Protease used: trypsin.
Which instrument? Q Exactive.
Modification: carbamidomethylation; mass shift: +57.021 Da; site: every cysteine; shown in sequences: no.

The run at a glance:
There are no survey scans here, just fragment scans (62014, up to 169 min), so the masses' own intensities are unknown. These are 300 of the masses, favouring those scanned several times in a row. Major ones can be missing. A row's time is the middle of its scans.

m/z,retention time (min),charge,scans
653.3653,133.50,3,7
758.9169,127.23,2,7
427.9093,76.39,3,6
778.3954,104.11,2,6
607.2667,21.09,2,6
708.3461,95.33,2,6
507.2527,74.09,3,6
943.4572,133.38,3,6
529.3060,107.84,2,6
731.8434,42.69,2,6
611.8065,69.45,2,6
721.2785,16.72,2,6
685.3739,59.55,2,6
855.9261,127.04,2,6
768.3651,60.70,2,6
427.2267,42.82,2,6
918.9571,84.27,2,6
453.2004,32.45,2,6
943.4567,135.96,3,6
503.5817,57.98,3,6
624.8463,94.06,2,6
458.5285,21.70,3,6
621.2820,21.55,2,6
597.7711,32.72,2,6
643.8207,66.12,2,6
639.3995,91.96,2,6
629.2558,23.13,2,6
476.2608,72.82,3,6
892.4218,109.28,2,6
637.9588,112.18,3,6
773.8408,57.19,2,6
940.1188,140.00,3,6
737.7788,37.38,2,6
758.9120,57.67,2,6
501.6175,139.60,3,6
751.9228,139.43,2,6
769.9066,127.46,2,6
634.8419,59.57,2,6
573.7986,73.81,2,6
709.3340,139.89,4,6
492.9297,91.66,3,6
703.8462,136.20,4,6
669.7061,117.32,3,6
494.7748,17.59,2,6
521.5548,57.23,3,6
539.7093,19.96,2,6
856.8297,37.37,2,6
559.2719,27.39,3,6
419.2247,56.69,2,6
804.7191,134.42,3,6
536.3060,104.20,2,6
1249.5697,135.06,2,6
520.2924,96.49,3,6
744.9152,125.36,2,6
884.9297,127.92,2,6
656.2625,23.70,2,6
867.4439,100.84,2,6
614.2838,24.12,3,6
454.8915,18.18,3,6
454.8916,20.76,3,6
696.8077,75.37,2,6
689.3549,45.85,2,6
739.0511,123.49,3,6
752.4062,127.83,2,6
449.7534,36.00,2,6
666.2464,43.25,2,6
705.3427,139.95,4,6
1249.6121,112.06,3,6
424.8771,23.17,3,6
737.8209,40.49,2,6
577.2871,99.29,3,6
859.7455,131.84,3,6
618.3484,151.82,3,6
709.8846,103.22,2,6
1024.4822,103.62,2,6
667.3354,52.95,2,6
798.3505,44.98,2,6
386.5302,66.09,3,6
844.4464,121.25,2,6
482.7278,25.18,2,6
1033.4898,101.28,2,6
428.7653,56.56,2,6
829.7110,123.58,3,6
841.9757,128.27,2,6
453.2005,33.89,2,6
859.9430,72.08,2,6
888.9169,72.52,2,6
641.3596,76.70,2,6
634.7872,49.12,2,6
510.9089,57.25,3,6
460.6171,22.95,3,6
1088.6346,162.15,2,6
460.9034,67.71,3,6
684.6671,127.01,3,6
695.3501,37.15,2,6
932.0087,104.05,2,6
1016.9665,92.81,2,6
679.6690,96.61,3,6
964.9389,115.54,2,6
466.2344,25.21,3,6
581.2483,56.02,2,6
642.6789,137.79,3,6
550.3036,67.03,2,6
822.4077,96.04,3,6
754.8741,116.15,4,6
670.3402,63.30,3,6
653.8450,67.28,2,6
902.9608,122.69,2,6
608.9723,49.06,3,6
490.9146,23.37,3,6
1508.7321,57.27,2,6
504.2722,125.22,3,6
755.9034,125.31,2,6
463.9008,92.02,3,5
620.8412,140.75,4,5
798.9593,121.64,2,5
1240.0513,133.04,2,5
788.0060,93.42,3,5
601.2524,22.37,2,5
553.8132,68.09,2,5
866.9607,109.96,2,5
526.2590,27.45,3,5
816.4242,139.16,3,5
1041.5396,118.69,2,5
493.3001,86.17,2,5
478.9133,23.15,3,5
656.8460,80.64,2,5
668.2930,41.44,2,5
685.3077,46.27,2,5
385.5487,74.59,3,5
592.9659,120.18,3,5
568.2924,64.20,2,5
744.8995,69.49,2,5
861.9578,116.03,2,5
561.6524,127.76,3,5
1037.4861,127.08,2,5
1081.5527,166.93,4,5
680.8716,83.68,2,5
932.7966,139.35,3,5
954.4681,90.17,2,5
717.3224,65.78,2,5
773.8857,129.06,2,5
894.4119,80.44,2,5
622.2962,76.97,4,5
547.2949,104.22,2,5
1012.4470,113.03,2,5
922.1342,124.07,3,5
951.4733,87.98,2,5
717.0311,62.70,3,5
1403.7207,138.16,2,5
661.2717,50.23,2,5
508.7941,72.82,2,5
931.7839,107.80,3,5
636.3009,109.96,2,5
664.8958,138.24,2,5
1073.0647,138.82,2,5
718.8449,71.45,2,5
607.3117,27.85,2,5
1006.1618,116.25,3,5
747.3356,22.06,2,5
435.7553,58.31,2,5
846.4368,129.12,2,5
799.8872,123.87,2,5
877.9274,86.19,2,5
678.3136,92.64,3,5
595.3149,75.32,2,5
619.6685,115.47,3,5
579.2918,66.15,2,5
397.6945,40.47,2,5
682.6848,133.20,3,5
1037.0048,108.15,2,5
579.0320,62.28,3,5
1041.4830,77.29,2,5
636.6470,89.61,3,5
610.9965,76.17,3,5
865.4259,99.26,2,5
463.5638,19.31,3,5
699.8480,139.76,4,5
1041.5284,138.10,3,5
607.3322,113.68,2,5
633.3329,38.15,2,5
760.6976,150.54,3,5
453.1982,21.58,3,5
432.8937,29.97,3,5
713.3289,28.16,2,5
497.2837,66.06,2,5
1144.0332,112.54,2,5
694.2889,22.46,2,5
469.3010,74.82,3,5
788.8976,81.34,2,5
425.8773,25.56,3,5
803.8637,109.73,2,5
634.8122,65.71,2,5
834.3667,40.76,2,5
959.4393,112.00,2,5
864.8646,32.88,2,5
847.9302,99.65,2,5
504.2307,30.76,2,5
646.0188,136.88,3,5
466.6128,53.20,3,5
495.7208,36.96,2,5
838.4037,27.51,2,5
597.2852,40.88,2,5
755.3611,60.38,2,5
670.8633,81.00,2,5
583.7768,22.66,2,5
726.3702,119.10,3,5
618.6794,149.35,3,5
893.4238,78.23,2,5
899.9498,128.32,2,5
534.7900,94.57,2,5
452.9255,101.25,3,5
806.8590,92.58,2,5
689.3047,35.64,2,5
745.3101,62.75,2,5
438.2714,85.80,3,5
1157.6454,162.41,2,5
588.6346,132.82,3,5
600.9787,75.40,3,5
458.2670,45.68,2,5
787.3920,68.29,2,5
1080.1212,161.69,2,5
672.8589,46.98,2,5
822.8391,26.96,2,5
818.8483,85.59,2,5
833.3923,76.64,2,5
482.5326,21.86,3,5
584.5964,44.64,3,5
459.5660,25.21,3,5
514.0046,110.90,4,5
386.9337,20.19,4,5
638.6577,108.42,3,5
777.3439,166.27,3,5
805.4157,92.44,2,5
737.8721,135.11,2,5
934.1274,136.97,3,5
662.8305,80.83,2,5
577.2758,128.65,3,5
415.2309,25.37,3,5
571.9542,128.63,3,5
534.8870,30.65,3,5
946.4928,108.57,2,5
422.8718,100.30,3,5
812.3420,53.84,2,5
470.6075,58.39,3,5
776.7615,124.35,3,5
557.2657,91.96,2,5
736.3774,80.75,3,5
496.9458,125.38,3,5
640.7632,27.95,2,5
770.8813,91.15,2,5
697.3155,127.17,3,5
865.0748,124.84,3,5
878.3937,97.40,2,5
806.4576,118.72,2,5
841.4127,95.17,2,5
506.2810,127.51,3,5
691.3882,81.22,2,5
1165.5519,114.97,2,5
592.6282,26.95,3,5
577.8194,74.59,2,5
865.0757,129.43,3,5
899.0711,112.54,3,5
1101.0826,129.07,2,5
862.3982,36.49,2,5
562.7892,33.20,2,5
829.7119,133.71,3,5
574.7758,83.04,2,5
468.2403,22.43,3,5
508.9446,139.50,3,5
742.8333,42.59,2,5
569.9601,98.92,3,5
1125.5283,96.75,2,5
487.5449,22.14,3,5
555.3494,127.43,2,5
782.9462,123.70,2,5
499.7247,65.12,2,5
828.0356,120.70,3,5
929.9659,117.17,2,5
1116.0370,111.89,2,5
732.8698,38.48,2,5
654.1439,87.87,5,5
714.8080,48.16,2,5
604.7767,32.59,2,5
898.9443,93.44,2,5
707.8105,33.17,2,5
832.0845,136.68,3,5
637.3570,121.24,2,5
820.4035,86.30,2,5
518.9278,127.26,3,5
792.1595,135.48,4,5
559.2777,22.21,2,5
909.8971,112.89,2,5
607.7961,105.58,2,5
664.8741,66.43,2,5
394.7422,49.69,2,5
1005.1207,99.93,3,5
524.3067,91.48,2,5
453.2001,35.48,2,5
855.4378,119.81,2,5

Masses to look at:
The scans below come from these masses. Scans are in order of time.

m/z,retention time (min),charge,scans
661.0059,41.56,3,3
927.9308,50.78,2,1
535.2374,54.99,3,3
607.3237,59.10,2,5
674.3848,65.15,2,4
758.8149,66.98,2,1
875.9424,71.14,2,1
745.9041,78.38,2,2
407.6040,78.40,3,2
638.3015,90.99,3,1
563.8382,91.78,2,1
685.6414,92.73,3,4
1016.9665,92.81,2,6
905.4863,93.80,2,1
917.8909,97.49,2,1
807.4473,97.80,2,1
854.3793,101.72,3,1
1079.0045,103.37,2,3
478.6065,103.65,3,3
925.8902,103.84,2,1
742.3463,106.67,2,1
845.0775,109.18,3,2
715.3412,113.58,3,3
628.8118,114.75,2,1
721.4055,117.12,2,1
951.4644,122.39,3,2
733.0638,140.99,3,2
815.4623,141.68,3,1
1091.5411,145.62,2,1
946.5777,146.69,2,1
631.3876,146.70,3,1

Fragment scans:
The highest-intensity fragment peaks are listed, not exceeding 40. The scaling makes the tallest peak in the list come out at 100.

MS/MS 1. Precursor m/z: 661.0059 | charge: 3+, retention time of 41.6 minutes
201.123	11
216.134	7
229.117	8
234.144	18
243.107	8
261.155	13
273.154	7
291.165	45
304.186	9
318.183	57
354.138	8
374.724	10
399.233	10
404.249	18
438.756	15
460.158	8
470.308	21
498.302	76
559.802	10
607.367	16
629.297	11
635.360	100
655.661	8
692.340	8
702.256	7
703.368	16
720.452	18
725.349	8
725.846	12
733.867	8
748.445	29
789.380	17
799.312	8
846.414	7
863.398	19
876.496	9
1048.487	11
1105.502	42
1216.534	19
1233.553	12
Top candidate: REILHVQGGQCGNQIGSK 99%
Ion assignments: [(216.134, "y2-H2O+"), (234.144, "y2+"), (243.107, "internal-NQ"), (273.154, "y3-H2O+"), (291.165, "y3+"), (374.724, "b6++"), (399.233, "b3+"), (404.249, "y4+"), (438.756, "b7++"), (460.158, "internal-QCGN"), (559.802, "b10++"), (703.368, "y7+"), (720.452, "a6+"), (725.349, "b13++"), (725.846, "b13++ 13C"), (748.445, "b6+"), (789.380, "b14++"), (863.398, "y8+"), (876.496, "b7+"), (1048.487, "y10+"), (1105.502, "y11+"), (1216.534, "y12-NH3+"), (1233.553, "y12+")]

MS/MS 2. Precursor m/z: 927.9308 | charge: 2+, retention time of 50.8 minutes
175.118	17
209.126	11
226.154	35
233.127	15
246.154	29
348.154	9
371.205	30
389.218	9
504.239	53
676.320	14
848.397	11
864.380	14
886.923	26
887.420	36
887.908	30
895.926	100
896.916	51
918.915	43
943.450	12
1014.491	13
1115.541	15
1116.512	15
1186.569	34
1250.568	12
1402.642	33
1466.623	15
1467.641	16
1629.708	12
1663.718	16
Top candidate: KPYSEATAQM[+15.9949]IDEEAR 60% or PKYSEATAQM[+15.9949]IDEEAR 25%
The peaks leave doubt about the order of one residue pair.
Ion assignments, assuming the first: [(175.118, "y1+"), (209.126, "b2-NH3+"), (226.154, "b2+"), (246.154, "y2+"), (348.154, "internal-PYS"), (371.205, "b3-H2O+"), (389.218, "b3+"), (504.239, "y4+"), (676.320, "b6+"), (848.397, "b8+"), (895.926, "precursor-CH4SO++"), (918.915, "precursor-H2O++"), (1186.569, "y11-CH4SO+"), (1250.568, "y11+"), (1402.642, "y13-CH4SO+"), (1466.623, "y13+"), (1629.708, "y14+"), (1663.718, "b15-NH3+")]

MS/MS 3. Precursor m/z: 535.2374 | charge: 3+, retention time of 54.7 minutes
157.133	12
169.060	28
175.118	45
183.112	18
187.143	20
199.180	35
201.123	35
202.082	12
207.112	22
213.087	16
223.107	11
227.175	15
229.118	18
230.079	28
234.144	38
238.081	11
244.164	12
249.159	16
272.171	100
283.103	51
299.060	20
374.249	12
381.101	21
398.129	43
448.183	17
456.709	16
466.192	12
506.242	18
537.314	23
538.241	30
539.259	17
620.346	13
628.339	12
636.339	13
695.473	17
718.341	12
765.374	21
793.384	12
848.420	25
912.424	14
Top candidate: EGNDLYM[+15.9949]EMKE[+14.0157]SK 20% or EGNDLYM[+15.9949]EMK[+14.0157]ESK 15%
The fragments leave the site open.
Ion assignments, assuming the first: [(169.060, "b2-H2O+"), (234.144, "y2+"), (283.103, "b3-H2O+"), (398.129, "b4-H2O+"), (456.709, "y7++"), (506.242, "y8-CH4SO++"), (538.241, "y8++"), (636.339, "y5+"), (765.374, "y6+"), (848.420, "y7-CH4SO+"), (912.424, "y7+")]

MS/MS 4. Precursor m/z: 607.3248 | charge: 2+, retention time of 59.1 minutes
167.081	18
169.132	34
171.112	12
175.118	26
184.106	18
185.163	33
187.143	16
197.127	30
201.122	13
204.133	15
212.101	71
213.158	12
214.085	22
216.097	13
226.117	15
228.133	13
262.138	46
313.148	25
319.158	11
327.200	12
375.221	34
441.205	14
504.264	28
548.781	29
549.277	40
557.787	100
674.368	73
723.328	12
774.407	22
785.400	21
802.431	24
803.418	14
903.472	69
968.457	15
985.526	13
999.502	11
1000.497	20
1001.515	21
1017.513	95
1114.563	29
Top candidate: unknown

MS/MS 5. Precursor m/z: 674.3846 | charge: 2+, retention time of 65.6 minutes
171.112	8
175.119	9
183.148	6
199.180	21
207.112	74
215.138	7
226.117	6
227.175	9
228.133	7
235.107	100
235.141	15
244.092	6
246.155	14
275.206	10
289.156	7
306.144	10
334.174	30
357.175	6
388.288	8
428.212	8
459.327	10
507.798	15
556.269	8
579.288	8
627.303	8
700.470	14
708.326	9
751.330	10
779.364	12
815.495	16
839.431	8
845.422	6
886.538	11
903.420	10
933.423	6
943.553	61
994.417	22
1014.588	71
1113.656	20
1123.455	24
Top candidate: AYVAGADLQALKK 99%
Ion assignments: [(171.112, "internal-VA"), (207.112, "a2+"), (228.133, "internal-VAG"), (235.107, "b2+"), (244.092, "internal-GAD"), (275.206, "y2+"), (334.174, "b3+"), (357.175, "internal-DLQ"), (388.288, "y3+"), (428.212, "internal-ADLQ"), (459.327, "y4+"), (507.798, "y10++"), (700.470, "y6+"), (815.495, "y7+"), (886.538, "y8+"), (943.553, "y9+"), (1014.588, "y10+"), (1113.656, "y11+")]

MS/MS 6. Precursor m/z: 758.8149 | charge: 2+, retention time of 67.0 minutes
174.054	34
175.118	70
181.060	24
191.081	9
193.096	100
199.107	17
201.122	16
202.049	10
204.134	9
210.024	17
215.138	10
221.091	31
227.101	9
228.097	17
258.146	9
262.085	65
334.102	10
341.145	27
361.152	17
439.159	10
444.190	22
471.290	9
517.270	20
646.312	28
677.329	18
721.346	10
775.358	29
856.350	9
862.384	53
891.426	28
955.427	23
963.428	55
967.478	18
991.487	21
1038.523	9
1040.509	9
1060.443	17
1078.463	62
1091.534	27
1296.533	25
Top candidate: GYW[+31.9898]DTSEENLDR 90%
Ion assignments: [(175.118, "y1+"), (193.096, "a2+"), (221.091, "b2+"), (334.102, "internal-W[+31.9898]D"), (439.159, "b3+"), (517.270, "y4+"), (646.312, "y5+"), (775.358, "y6+"), (862.384, "y7+"), (963.428, "y8+"), (1060.443, "y9-H2O+"), (1078.463, "y9+"), (1296.533, "y10+")]

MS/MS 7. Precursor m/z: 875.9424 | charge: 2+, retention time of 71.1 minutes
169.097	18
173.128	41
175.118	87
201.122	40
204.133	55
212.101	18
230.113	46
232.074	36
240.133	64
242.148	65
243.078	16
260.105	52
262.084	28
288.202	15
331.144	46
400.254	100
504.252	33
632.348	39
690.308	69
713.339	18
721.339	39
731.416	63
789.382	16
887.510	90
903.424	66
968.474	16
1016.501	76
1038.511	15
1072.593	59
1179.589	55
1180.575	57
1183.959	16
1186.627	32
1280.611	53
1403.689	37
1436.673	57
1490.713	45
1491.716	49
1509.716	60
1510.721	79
Top candidate: IQTQTYLNVADNSGAR 99%
Ion assignments: [(175.118, "y1+"), (242.148, "b2+"), (504.252, "y5+"), (690.308, "y7+"), (789.382, "y8+"), (903.424, "y9+"), (1016.501, "y10+"), (1179.589, "y11+"), (1280.611, "y12+"), (1491.716, "y14-H2O+"), (1509.716, "y14+"), (1510.721, "y14+ 13C")]

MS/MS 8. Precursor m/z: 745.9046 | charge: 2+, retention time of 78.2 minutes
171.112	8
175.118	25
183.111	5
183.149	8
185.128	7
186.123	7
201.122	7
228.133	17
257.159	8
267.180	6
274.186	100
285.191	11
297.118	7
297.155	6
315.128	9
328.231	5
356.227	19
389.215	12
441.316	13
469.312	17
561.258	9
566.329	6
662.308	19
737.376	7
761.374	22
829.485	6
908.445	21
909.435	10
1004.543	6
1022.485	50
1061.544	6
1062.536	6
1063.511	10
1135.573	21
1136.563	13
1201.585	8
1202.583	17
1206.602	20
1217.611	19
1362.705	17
Top candidate: KGVAINFVTGDDVR 99%
Ion assignments: [(171.112, "internal-VA"), (175.118, "y1+"), (183.111, "internal-VT-H2O"), (185.128, "internal-AI"), (186.123, "b2+"), (201.122, "internal-VT"), (228.133, "internal-IN"), (257.159, "y2-NH3+"), (267.180, "b3-H2O+"), (274.186, "y2+"), (285.191, "b3+"), (328.231, "a4+"), (356.227, "b4+"), (389.215, "y3+"), (441.316, "a5+"), (469.312, "b5+"), (561.258, "y5+"), (566.329, "b6-NH3+"), (662.308, "y6+"), (761.374, "y7+"), (829.485, "b8+"), (908.445, "y8+"), (1022.485, "y9+"), (1135.573, "y10+"), (1206.602, "y11+"), (1217.611, "b12+"), (1362.705, "y13+")]

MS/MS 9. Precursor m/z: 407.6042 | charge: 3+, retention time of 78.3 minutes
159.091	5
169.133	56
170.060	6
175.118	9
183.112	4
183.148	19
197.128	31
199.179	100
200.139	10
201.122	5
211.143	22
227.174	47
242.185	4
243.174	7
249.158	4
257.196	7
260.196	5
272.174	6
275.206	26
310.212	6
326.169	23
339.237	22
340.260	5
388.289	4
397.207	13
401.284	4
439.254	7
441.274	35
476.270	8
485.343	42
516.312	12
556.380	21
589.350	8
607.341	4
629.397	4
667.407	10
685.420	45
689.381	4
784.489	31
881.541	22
Top candidate: IILPVEAPIKK 99%
Ion assignments: [(169.133, "internal-PV-CO"), (183.148, "internal-LP-CO"), (197.128, "internal-PV"), (199.179, "a2+"), (211.143, "internal-LP"), (227.174, "b2+"), (242.185, "internal-IK"), (243.174, "y4++"), (257.196, "y2-H2O+"), (275.206, "y2+"), (310.212, "internal-LPV"), (326.169, "internal-PVE"), (339.237, "internal-PIK"), (340.260, "b3+"), (388.289, "y3+"), (397.207, "internal-PVEA"), (439.254, "internal-LPVE"), (441.274, "y8++"), (485.343, "y4+"), (556.380, "y5+"), (607.341, "internal-PVEAPI"), (667.407, "y6-H2O+"), (685.420, "y6+"), (784.489, "y7+"), (881.541, "y8+")]

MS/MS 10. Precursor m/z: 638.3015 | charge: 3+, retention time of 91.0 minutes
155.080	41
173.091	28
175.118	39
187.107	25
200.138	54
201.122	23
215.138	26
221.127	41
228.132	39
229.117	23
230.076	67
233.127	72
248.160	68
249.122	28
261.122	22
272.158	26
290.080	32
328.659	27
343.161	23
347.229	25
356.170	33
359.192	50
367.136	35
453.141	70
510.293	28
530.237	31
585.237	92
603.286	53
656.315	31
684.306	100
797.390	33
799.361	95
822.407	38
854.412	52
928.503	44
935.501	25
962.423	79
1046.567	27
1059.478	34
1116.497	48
Top candidate: no reliable match

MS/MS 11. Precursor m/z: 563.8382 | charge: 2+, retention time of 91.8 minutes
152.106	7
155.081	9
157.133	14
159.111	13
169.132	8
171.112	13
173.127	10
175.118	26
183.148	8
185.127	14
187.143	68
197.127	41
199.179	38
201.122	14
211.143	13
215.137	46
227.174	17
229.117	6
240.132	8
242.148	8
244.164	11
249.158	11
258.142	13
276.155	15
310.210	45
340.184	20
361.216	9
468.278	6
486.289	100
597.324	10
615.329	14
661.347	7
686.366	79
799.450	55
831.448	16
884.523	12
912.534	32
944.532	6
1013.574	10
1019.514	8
Top candidate: LTLIAEPLEK 99%
Ion assignments: [(157.133, "internal-IA-CO"), (183.148, "internal-PL-CO"), (185.127, "internal-IA"), (187.143, "a2+"), (197.127, "b2-H2O+"), (199.179, "internal-LI-CO"), (211.143, "internal-PL"), (215.137, "b2+"), (227.174, "internal-LI"), (258.142, "y2-H2O+"), (276.155, "y2+"), (310.210, "b3-H2O+"), (340.184, "internal-EPL"), (468.278, "y4-H2O+"), (486.289, "y4+"), (597.324, "y5-H2O+"), (615.329, "y5+"), (686.366, "y6+"), (799.450, "y7+"), (912.534, "y8+"), (1013.574, "y9+")]

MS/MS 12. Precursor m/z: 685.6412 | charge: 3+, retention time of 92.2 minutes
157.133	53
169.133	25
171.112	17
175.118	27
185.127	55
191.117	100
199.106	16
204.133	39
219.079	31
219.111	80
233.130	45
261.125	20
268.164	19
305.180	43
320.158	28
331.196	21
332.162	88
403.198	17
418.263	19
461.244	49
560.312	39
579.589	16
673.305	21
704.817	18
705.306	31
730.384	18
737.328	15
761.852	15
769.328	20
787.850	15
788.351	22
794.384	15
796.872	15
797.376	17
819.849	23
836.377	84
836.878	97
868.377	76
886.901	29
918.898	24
Top candidate: AFTPTQAEETYSM[+15.9949]VTANR with a sodium ion in place of a proton (+21.982 Da); the site is not settled 90%
Ion assignments: [(175.118, "y1+"), (191.117, "a2+"), (219.111, "b2+"), (320.158, "b3+"), (461.244, "y4+"), (560.312, "y5+"), (730.384, "y7-CH4SO+"), (737.328, "y13-CH4SO++"), (769.328, "y13++"), (787.850, "y14-CH4SO++"), (788.351, "y14-CH4SO++ 13C"), (794.384, "y7+"), (819.849, "y14++"), (868.377, "b8+"), (886.901, "y16-CH4SO++"), (918.898, "y16++")]

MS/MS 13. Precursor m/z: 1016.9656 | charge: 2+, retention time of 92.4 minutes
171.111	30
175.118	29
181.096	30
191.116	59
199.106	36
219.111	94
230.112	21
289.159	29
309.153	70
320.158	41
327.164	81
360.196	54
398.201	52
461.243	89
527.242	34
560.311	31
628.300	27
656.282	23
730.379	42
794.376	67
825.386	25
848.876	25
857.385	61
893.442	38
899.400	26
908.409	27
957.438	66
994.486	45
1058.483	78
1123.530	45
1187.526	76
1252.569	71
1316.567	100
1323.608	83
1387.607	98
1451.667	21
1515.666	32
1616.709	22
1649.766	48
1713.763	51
Relative to scan 12, this peptide measures about 21.99 Da lighter. Recurring here: that scan's b2+, b3+, y1+, y4+, y5+ and y7+.
Top candidate: AFTPTQAEETYSM[+15.9949]VTANR 99%
Ion assignments: [(171.111, "internal-TP-CO"), (175.118, "y1+"), (181.096, "internal-TP-H2O"), (191.116, "a2+"), (199.106, "internal-TP"), (219.111, "b2+"), (230.112, "internal-TQ"), (289.159, "y2+"), (309.153, "internal-PTQ-H2O"), (320.158, "b3+"), (327.164, "internal-PTQ"), (360.196, "y3+"), (398.201, "internal-PTQA"), (461.243, "y4+"), (527.242, "internal-PTQAE"), (560.311, "y5+"), (628.300, "b6-H2O+"), (656.282, "internal-PTQAEE"), (730.379, "y7-CH4SO+"), (794.376, "y7+"), (825.386, "y15-CH4SO++"), (848.876, "y15-NH3++"), (857.385, "y15++"), (893.442, "y8-CH4SO+"), (899.400, "y16-NH3++"), (957.438, "y8+"), (994.486, "y9-CH4SO+"), (1058.483, "y9+"), (1123.530, "y10-CH4SO+"), (1187.526, "y10+"), (1252.569, "y11-CH4SO+"), (1316.567, "y11+"), (1323.608, "y12-CH4SO+"), (1387.607, "y12+"), (1451.667, "y13-CH4SO+"), (1515.666, "y13+"), (1616.709, "y14+"), (1649.766, "y15-CH4SO+"), (1713.763, "y15+")]

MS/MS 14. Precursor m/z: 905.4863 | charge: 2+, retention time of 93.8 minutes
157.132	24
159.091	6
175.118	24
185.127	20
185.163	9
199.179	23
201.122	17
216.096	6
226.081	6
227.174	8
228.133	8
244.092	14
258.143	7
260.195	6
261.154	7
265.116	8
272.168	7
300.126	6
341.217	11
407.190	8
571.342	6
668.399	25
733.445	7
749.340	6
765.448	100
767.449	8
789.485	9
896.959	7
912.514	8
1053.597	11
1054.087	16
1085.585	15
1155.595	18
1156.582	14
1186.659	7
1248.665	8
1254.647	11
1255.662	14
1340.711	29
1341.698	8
Top candidate: AIANGQVENFPPPDVLK isolated at M+1 80% or AIAN[+0.9840]GQVENFPPPDVLK 5%
A deamidated peptide is hard to tell from a heavier isotope of the unmodified one.
Ion assignments, assuming the first: [(157.132, "a2+"), (185.127, "b2+"), (260.195, "y2+"), (300.126, "internal-NGQ"), (407.190, "internal-PPPD"), (571.342, "y5+"), (668.399, "y6+"), (765.448, "y7+"), (912.514, "y8+"), (1155.595, "y10+")]

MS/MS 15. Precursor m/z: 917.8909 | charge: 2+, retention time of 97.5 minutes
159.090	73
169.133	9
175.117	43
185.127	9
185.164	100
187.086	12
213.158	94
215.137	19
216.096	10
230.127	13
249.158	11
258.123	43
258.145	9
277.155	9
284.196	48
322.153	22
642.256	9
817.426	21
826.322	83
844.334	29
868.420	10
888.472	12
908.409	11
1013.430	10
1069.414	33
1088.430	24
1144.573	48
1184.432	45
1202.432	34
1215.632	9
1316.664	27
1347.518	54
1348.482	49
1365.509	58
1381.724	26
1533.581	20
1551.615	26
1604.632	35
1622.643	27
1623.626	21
Top candidate: LVAWYDNEW[+15.9949]GYSCR 90%
Ion assignments: [(159.090, "W immonium"), (175.117, "y1+"), (185.164, "a2+"), (213.158, "b2+"), (230.127, "internal-AW-CO"), (258.123, "internal-AW"), (284.196, "b3+"), (642.256, "y5+"), (826.322, "y6-H2O+"), (844.334, "y6+"), (1069.414, "y8-H2O+"), (1184.432, "y9-H2O+"), (1202.432, "y9+"), (1347.518, "y10-H2O+"), (1348.482, "y10-NH3+"), (1365.509, "y10+"), (1533.581, "y11-H2O+"), (1551.615, "y11+"), (1604.632, "y12-H2O+"), (1622.643, "y12+")]

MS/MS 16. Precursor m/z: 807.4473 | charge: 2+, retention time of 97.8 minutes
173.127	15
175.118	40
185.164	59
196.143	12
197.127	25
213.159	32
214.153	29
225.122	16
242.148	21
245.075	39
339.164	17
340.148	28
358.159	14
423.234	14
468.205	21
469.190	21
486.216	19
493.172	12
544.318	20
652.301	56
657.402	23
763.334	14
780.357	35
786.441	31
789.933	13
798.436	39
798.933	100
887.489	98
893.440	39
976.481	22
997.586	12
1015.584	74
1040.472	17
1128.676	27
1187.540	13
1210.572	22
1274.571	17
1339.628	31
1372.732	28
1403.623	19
Top candidate: QLDELKTELQQLR 99%
Ion assignments: [(175.118, "y1+"), (214.153, "a2+"), (225.122, "b2-NH3+"), (242.148, "b2+"), (245.075, "internal-DE"), (339.164, "b3-H2O+"), (340.148, "b3-NH3+"), (358.159, "internal-LDE"), (468.205, "b4-H2O+"), (469.190, "b4-NH3+"), (486.216, "b4+"), (544.318, "y4+"), (657.402, "y5+"), (786.441, "y6+"), (798.436, "precursor-H2O++"), (798.933, "precursor-NH3++"), (887.489, "y7+"), (1015.584, "y8+"), (1128.676, "y9+"), (1372.732, "y11+")]

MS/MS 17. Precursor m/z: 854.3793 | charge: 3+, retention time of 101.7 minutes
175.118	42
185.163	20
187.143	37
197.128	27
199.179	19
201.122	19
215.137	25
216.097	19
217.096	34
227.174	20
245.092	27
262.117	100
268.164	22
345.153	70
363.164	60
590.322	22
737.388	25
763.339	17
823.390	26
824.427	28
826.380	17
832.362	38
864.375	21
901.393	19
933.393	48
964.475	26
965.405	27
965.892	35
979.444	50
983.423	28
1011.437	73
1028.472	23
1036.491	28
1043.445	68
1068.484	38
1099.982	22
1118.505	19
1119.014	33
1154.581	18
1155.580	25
Top candidate: FNTIGVSDGISM[+15.9949]GTDGMSYSLQSR + a sodium ion in place of a proton (+21.982 Da) (site open) 35%
Ion assignments: [(175.118, "y1+"), (187.143, "internal-TI-CO"), (197.128, "internal-TI-H2O"), (201.122, "internal-IS"), (215.137, "internal-TI"), (216.097, "internal-NT"), (245.092, "b2-NH3+"), (262.117, "b2+"), (345.153, "b3-H2O+"), (363.164, "b3+"), (590.322, "y5+"), (823.390, "y7-NH3+"), (1011.437, "y20-CH4SO++"), (1028.472, "y9+"), (1043.445, "y20++"), (1099.982, "y21++")]

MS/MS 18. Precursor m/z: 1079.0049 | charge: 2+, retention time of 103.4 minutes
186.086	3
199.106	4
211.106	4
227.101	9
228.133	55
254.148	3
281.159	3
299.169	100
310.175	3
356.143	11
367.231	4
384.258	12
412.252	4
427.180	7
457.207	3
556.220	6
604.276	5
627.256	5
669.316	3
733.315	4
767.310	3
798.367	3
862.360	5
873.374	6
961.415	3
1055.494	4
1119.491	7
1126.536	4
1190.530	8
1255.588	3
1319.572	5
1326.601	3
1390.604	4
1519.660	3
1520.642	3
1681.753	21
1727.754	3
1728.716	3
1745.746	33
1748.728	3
Top candidate: unidentified

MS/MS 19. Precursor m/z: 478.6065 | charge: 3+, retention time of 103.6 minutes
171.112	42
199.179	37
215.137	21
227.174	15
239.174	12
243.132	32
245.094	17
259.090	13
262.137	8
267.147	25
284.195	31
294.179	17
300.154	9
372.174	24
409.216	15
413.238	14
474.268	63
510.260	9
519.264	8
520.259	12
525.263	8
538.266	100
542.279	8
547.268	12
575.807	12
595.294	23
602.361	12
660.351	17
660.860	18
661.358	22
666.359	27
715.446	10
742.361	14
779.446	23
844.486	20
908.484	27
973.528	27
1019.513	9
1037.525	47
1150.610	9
Top candidate: LGELLGKDVKM[+31.9898]AK 35%
Ion assignments: [(171.112, "b2+"), (300.154, "b3+"), (413.238, "b4+"), (660.860, "y12++"), (661.358, "y12++ 13C"), (908.484, "y8+")]

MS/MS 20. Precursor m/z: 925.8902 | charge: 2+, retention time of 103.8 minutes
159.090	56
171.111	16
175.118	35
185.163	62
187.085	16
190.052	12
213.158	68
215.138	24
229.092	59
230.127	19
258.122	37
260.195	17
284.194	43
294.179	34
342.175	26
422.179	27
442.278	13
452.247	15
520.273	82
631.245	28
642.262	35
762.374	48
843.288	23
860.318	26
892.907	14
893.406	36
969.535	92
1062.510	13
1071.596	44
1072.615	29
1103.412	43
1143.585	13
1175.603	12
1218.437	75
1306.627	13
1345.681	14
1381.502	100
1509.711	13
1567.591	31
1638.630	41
Relative to scan 15, this peptide measures about 16.00 Da heavier. The peaks in common include that scan's b2+, b3+, y1+ and y5+. Shifted by that mass: scan 15's y9+ to 1218.437, y10+ to 1381.502, y11+ to 1567.591, y12+ to 1638.630.
Top candidate: LVAWYDNEW[+31.9898]GYSCR 90%
Ion assignments: [(159.090, "W immonium"), (171.111, "internal-VA"), (175.118, "y1+"), (185.163, "a2+"), (213.158, "b2+"), (230.127, "internal-AW-CO"), (258.122, "internal-AW"), (284.194, "b3+"), (422.179, "y3+"), (642.262, "y5+"), (1103.412, "y8+"), (1218.437, "y9+"), (1381.502, "y10+"), (1567.591, "y11+"), (1638.630, "y12+")]

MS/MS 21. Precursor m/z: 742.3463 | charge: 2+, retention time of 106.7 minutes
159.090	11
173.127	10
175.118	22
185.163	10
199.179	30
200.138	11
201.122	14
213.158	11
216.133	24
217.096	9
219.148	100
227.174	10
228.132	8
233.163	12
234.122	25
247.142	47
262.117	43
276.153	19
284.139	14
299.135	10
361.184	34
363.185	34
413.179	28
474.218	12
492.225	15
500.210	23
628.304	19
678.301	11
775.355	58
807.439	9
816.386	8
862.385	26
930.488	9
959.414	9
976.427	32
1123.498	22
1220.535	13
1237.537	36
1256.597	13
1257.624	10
Top candidate: VFNFNSPWESKE 99%
Ion assignments: [(159.090, "W immonium"), (216.133, "internal-SK"), (219.148, "a2+"), (234.122, "internal-FN-CO"), (247.142, "b2+"), (262.117, "internal-FN"), (276.153, "y2+"), (284.139, "internal-PW"), (361.184, "b3+"), (363.185, "y3+"), (413.179, "internal-PWE"), (474.218, "y4-H2O+"), (492.225, "y4+"), (500.210, "internal-SPWE"), (628.304, "internal-PWESK"), (678.301, "y5+"), (775.355, "y6+"), (862.385, "y7+"), (976.427, "y8+"), (1123.498, "y9+"), (1237.537, "y10+")]

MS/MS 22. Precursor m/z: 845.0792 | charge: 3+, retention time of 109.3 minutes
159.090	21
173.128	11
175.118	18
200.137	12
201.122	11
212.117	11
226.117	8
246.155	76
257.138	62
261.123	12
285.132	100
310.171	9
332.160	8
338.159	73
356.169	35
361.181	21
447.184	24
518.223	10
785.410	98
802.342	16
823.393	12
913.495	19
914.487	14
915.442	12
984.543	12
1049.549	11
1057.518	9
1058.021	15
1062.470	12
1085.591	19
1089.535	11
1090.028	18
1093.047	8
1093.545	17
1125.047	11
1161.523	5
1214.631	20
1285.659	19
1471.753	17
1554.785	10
Top candidate: unidentified

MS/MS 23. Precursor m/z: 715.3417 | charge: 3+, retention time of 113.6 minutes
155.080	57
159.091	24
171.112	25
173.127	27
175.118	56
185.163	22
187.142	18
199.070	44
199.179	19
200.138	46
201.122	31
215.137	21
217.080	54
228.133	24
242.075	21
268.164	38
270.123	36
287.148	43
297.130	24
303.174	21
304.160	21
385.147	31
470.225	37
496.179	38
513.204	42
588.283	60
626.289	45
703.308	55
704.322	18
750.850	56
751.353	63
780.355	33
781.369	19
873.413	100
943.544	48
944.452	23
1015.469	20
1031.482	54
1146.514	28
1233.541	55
Top candidate: QW[+15.9949]AEIPGLSDSAGLDFHER 65%
Ion assignments: [(155.080, "internal-PG"), (159.091, "W immonium"), (171.112, "internal-GL"), (173.127, "internal-LS-CO"), (175.118, "y1+"), (201.122, "internal-LS"), (268.164, "internal-IPG"), (304.160, "y2+"), (385.147, "b3-NH3+"), (513.204, "b4-H2O+"), (588.283, "y4+"), (626.289, "b5-H2O+"), (703.308, "y5+"), (750.850, "y14++"), (751.353, "y14++ 13C"), (780.355, "b7-H2O+"), (873.413, "y7+"), (944.452, "y8+"), (1031.482, "y9+"), (1146.514, "y10+"), (1233.541, "y11+")]

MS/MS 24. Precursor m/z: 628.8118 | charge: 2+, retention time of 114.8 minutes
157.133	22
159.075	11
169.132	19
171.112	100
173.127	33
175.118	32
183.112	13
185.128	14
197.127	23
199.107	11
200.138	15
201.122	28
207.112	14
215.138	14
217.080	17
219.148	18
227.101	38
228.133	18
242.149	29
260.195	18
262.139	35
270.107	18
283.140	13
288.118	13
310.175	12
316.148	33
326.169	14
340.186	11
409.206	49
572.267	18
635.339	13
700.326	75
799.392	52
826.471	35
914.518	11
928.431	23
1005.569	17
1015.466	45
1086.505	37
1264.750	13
Top candidate: GLASEVAGYFDK 99%
Ion assignments: [(157.133, "internal-LA-CO"), (159.075, "internal-AS"), (171.112, "b2+"), (185.128, "internal-LA"), (217.080, "internal-SE"), (228.133, "internal-VAG"), (242.149, "b3+"), (262.139, "y2+"), (270.107, "internal-ASE-H2O"), (288.118, "internal-ASE"), (316.148, "internal-SEV"), (409.206, "y3+"), (572.267, "y4+"), (700.326, "y6+"), (799.392, "y7+"), (928.431, "y8+"), (1015.466, "y9+"), (1086.505, "y10+")]

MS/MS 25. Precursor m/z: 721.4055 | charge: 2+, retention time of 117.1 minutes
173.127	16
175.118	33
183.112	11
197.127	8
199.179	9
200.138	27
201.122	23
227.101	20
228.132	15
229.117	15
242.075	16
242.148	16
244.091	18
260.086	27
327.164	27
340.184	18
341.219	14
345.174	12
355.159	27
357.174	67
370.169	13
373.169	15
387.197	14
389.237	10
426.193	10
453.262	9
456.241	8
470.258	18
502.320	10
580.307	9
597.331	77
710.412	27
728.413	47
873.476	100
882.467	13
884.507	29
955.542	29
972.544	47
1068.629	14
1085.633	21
Top candidate: LDQLVYIPLPDR 99%
Ion assignments: [(175.118, "y1+"), (201.122, "a2+"), (229.117, "b2+"), (242.148, "internal-QL"), (244.091, "internal-DQ"), (357.174, "b3+"), (370.169, "y3-NH3+"), (387.197, "y3+"), (456.241, "internal-DQLV"), (470.258, "b4+"), (580.307, "y5-NH3+"), (597.331, "y5+"), (710.412, "y6+"), (873.476, "y7+"), (972.544, "y8+"), (1085.633, "y9+")]

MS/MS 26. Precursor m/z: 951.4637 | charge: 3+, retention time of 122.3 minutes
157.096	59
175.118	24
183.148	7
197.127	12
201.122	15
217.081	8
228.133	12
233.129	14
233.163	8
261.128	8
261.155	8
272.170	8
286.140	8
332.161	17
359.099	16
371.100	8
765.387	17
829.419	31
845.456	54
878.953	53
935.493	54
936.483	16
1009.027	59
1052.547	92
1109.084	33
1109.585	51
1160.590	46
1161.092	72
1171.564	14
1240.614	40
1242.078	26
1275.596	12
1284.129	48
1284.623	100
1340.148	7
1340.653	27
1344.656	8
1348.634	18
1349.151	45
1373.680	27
Top candidate: VESCCLSFIVQRPTSNEPGFQLQR 90%
Ion assignments: [(175.118, "y1+"), (201.122, "a2+"), (286.140, "internal-PTS"), (765.387, "y13++"), (829.419, "y14++"), (845.456, "y7+"), (878.953, "y15++"), (935.493, "y16++"), (1009.027, "y17++"), (1052.547, "y18++"), (1109.084, "y19++"), (1109.585, "y19++ 13C"), (1275.596, "b22++"), (1373.680, "y12+")]

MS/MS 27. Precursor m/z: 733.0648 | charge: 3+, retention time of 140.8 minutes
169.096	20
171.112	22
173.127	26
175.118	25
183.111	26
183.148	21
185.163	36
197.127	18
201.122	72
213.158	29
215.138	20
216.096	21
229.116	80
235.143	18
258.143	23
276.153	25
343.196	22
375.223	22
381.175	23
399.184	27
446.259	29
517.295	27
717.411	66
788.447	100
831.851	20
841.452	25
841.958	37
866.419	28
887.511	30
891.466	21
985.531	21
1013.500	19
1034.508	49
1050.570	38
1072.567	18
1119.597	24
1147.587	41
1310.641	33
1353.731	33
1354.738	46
Top candidate: no reliable match

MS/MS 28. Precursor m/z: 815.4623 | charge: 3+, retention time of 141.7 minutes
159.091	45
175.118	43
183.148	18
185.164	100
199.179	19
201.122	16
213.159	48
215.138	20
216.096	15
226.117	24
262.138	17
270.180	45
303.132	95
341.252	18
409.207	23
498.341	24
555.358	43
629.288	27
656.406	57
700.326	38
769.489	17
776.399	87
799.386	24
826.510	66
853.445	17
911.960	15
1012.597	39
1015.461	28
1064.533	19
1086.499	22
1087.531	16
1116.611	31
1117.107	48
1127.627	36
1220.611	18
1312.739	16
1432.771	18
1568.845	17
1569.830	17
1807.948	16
Top candidate: LVGVGVITHEQALDWGLTGPLLR 99%
Ion assignments: [(159.091, "W immonium"), (175.118, "y1+"), (185.164, "a2+"), (213.159, "b2+"), (215.138, "internal-IT"), (270.180, "b3+"), (498.341, "y4+"), (555.358, "y5+"), (656.406, "y6+"), (769.489, "y7+"), (826.510, "y8+"), (853.445, "y15++"), (1012.597, "y9+"), (1116.611, "y21++"), (1117.107, "y21++ 13C"), (1432.771, "b14+"), (1568.845, "y14+")]

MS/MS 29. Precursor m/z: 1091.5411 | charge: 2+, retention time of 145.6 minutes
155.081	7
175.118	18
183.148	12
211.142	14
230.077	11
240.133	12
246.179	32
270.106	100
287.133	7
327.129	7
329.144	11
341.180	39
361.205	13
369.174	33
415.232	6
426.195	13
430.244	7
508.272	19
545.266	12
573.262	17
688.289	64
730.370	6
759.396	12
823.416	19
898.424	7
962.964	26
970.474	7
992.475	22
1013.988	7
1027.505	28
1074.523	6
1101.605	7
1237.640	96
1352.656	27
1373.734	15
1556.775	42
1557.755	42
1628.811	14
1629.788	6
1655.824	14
Top candidate: GSLPGDVGFDPLGFSEVFDVK 99%
Ion assignments: [(240.133, "b3-H2O+"), (246.179, "y2+"), (270.106, "internal-PGD"), (329.144, "internal-GDVG"), (361.205, "y3+"), (369.174, "internal-PGDV"), (415.232, "internal-PLGF"), (426.195, "internal-PGDVG"), (508.272, "y4+"), (573.262, "internal-PGDVGF"), (823.416, "y7+"), (962.964, "y18++"), (970.474, "y8+"), (1027.505, "y9+"), (1237.640, "y11+"), (1352.656, "y12+"), (1655.824, "y15+")]

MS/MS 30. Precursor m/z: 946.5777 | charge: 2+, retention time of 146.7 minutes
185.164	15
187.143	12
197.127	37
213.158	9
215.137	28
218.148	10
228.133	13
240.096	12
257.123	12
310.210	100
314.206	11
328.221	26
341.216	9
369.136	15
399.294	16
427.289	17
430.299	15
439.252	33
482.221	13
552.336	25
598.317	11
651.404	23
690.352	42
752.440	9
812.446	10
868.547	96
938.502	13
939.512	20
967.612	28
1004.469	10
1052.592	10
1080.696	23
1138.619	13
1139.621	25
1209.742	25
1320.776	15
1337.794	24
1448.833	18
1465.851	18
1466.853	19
Top candidate: ITLVQQELVPVLELVAK 99%
Ion assignments: [(185.164, "internal-LV-CO"), (187.143, "a2+"), (197.127, "b2-H2O+"), (213.158, "internal-LV"), (215.137, "b2+"), (218.148, "y2+"), (228.133, "internal-VQ"), (257.123, "internal-QQ"), (310.210, "b3-H2O+"), (314.206, "internal-TLV"), (328.221, "b3+"), (341.216, "internal-LVQ"), (399.294, "a4+"), (427.289, "b4+"), (430.299, "y4+"), (439.252, "internal-ELVP"), (552.336, "internal-PVLEL"), (651.404, "internal-PVLELV"), (812.446, "b7+"), (868.547, "y8+"), (967.612, "y9+"), (1080.696, "y10+"), (1209.742, "y11+"), (1320.776, "y12-NH3+"), (1337.794, "y12+"), (1448.833, "y13-NH3+"), (1465.851, "y13+"), (1466.853, "y13+ 13C")]

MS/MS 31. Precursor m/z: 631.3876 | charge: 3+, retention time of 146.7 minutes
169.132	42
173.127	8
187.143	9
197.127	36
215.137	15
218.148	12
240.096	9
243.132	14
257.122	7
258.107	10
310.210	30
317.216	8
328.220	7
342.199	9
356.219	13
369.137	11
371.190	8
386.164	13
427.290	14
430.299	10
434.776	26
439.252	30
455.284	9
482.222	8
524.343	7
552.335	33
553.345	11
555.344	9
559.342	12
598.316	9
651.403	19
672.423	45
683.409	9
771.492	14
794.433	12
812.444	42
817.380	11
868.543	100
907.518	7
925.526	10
The same neutral mass as scan 30, at another charge and at about the same time. Shared peaks include that scan's b2+, b3+, b4+, b7+, y2+, y4+ and y8+.
Top candidate: ITLVQQELVPVLELVAK 99%
Ion assignments: [(187.143, "a2+"), (197.127, "b2-H2O+"), (215.137, "b2+"), (218.148, "y2+"), (240.096, "internal-QE-H2O"), (243.132, "internal-EL"), (257.122, "internal-QQ"), (258.107, "internal-QE"), (310.210, "b3-H2O+"), (317.216, "y3+"), (328.220, "b3+"), (342.199, "internal-ELV"), (371.190, "internal-QEL"), (386.164, "internal-QQE"), (427.290, "b4+"), (430.299, "y4+"), (434.776, "y8++"), (439.252, "internal-ELVP"), (455.284, "internal-VLEL"), (552.335, "internal-PVLEL"), (555.344, "b5+"), (559.342, "y5+"), (651.403, "internal-PVLELV"), (672.423, "y6+"), (683.409, "b6+"), (771.492, "y7+"), (794.433, "b7-H2O+"), (812.444, "b7+"), (868.543, "y8+"), (907.518, "b8-H2O+"), (925.526, "b8+")]

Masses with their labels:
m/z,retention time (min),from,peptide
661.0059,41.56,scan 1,REILHVQGGQCGNQIGSK
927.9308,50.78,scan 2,KPYSEATAQM[+15.9949]IDEEAR (uncertain)
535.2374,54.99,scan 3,EGNDLYM[+15.9949]EMKE[+14.0157]SK (only a guess)
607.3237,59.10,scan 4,unknown
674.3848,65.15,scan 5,AYVAGADLQALKK
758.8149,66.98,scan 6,GYW[+31.9898]DTSEENLDR
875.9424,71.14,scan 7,IQTQTYLNVADNSGAR
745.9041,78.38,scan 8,KGVAINFVTGDDVR
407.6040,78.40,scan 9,IILPVEAPIKK
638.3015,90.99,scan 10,unknown
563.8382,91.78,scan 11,LTLIAEPLEK
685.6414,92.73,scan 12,"AFTPTQAEETYSM[+15.9949]VTANR, carrying a sodium ion in place of a proton (+21.982 Da) at an undetermined site"
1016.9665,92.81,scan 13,AFTPTQAEETYSM[+15.9949]VTANR
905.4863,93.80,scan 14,AIANGQVENFPPPDVLK isolated at M+1 (uncertain)
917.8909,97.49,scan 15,LVAWYDNEW[+15.9949]GYSCR
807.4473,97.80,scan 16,QLDELKTELQQLR
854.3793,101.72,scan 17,FNTIGVSDGISM[+15.9949]GTDGMSYSLQSR + a sodium ion in place of a proton (+21.982 Da) (site open) (only a guess)
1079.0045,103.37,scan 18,unknown
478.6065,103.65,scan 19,LGELLGKDVKM[+31.9898]AK (only a guess)
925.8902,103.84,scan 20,LVAWYDNEW[+31.9898]GYSCR
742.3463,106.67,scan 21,VFNFNSPWESKE
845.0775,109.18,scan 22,unknown
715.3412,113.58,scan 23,QW[+15.9949]AEIPGLSDSAGLDFHER (uncertain)
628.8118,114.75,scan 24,GLASEVAGYFDK
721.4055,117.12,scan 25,LDQLVYIPLPDR
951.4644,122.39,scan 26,VESCCLSFIVQRPTSNEPGFQLQR
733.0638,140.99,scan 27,unknown
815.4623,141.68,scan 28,LVGVGVITHEQALDWGLTGPLLR
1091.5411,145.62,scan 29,GSLPGDVGFDPLGFSEVFDVK
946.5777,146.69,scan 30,ITLVQQELVPVLELVAK
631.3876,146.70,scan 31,ITLVQQELVPVLELVAK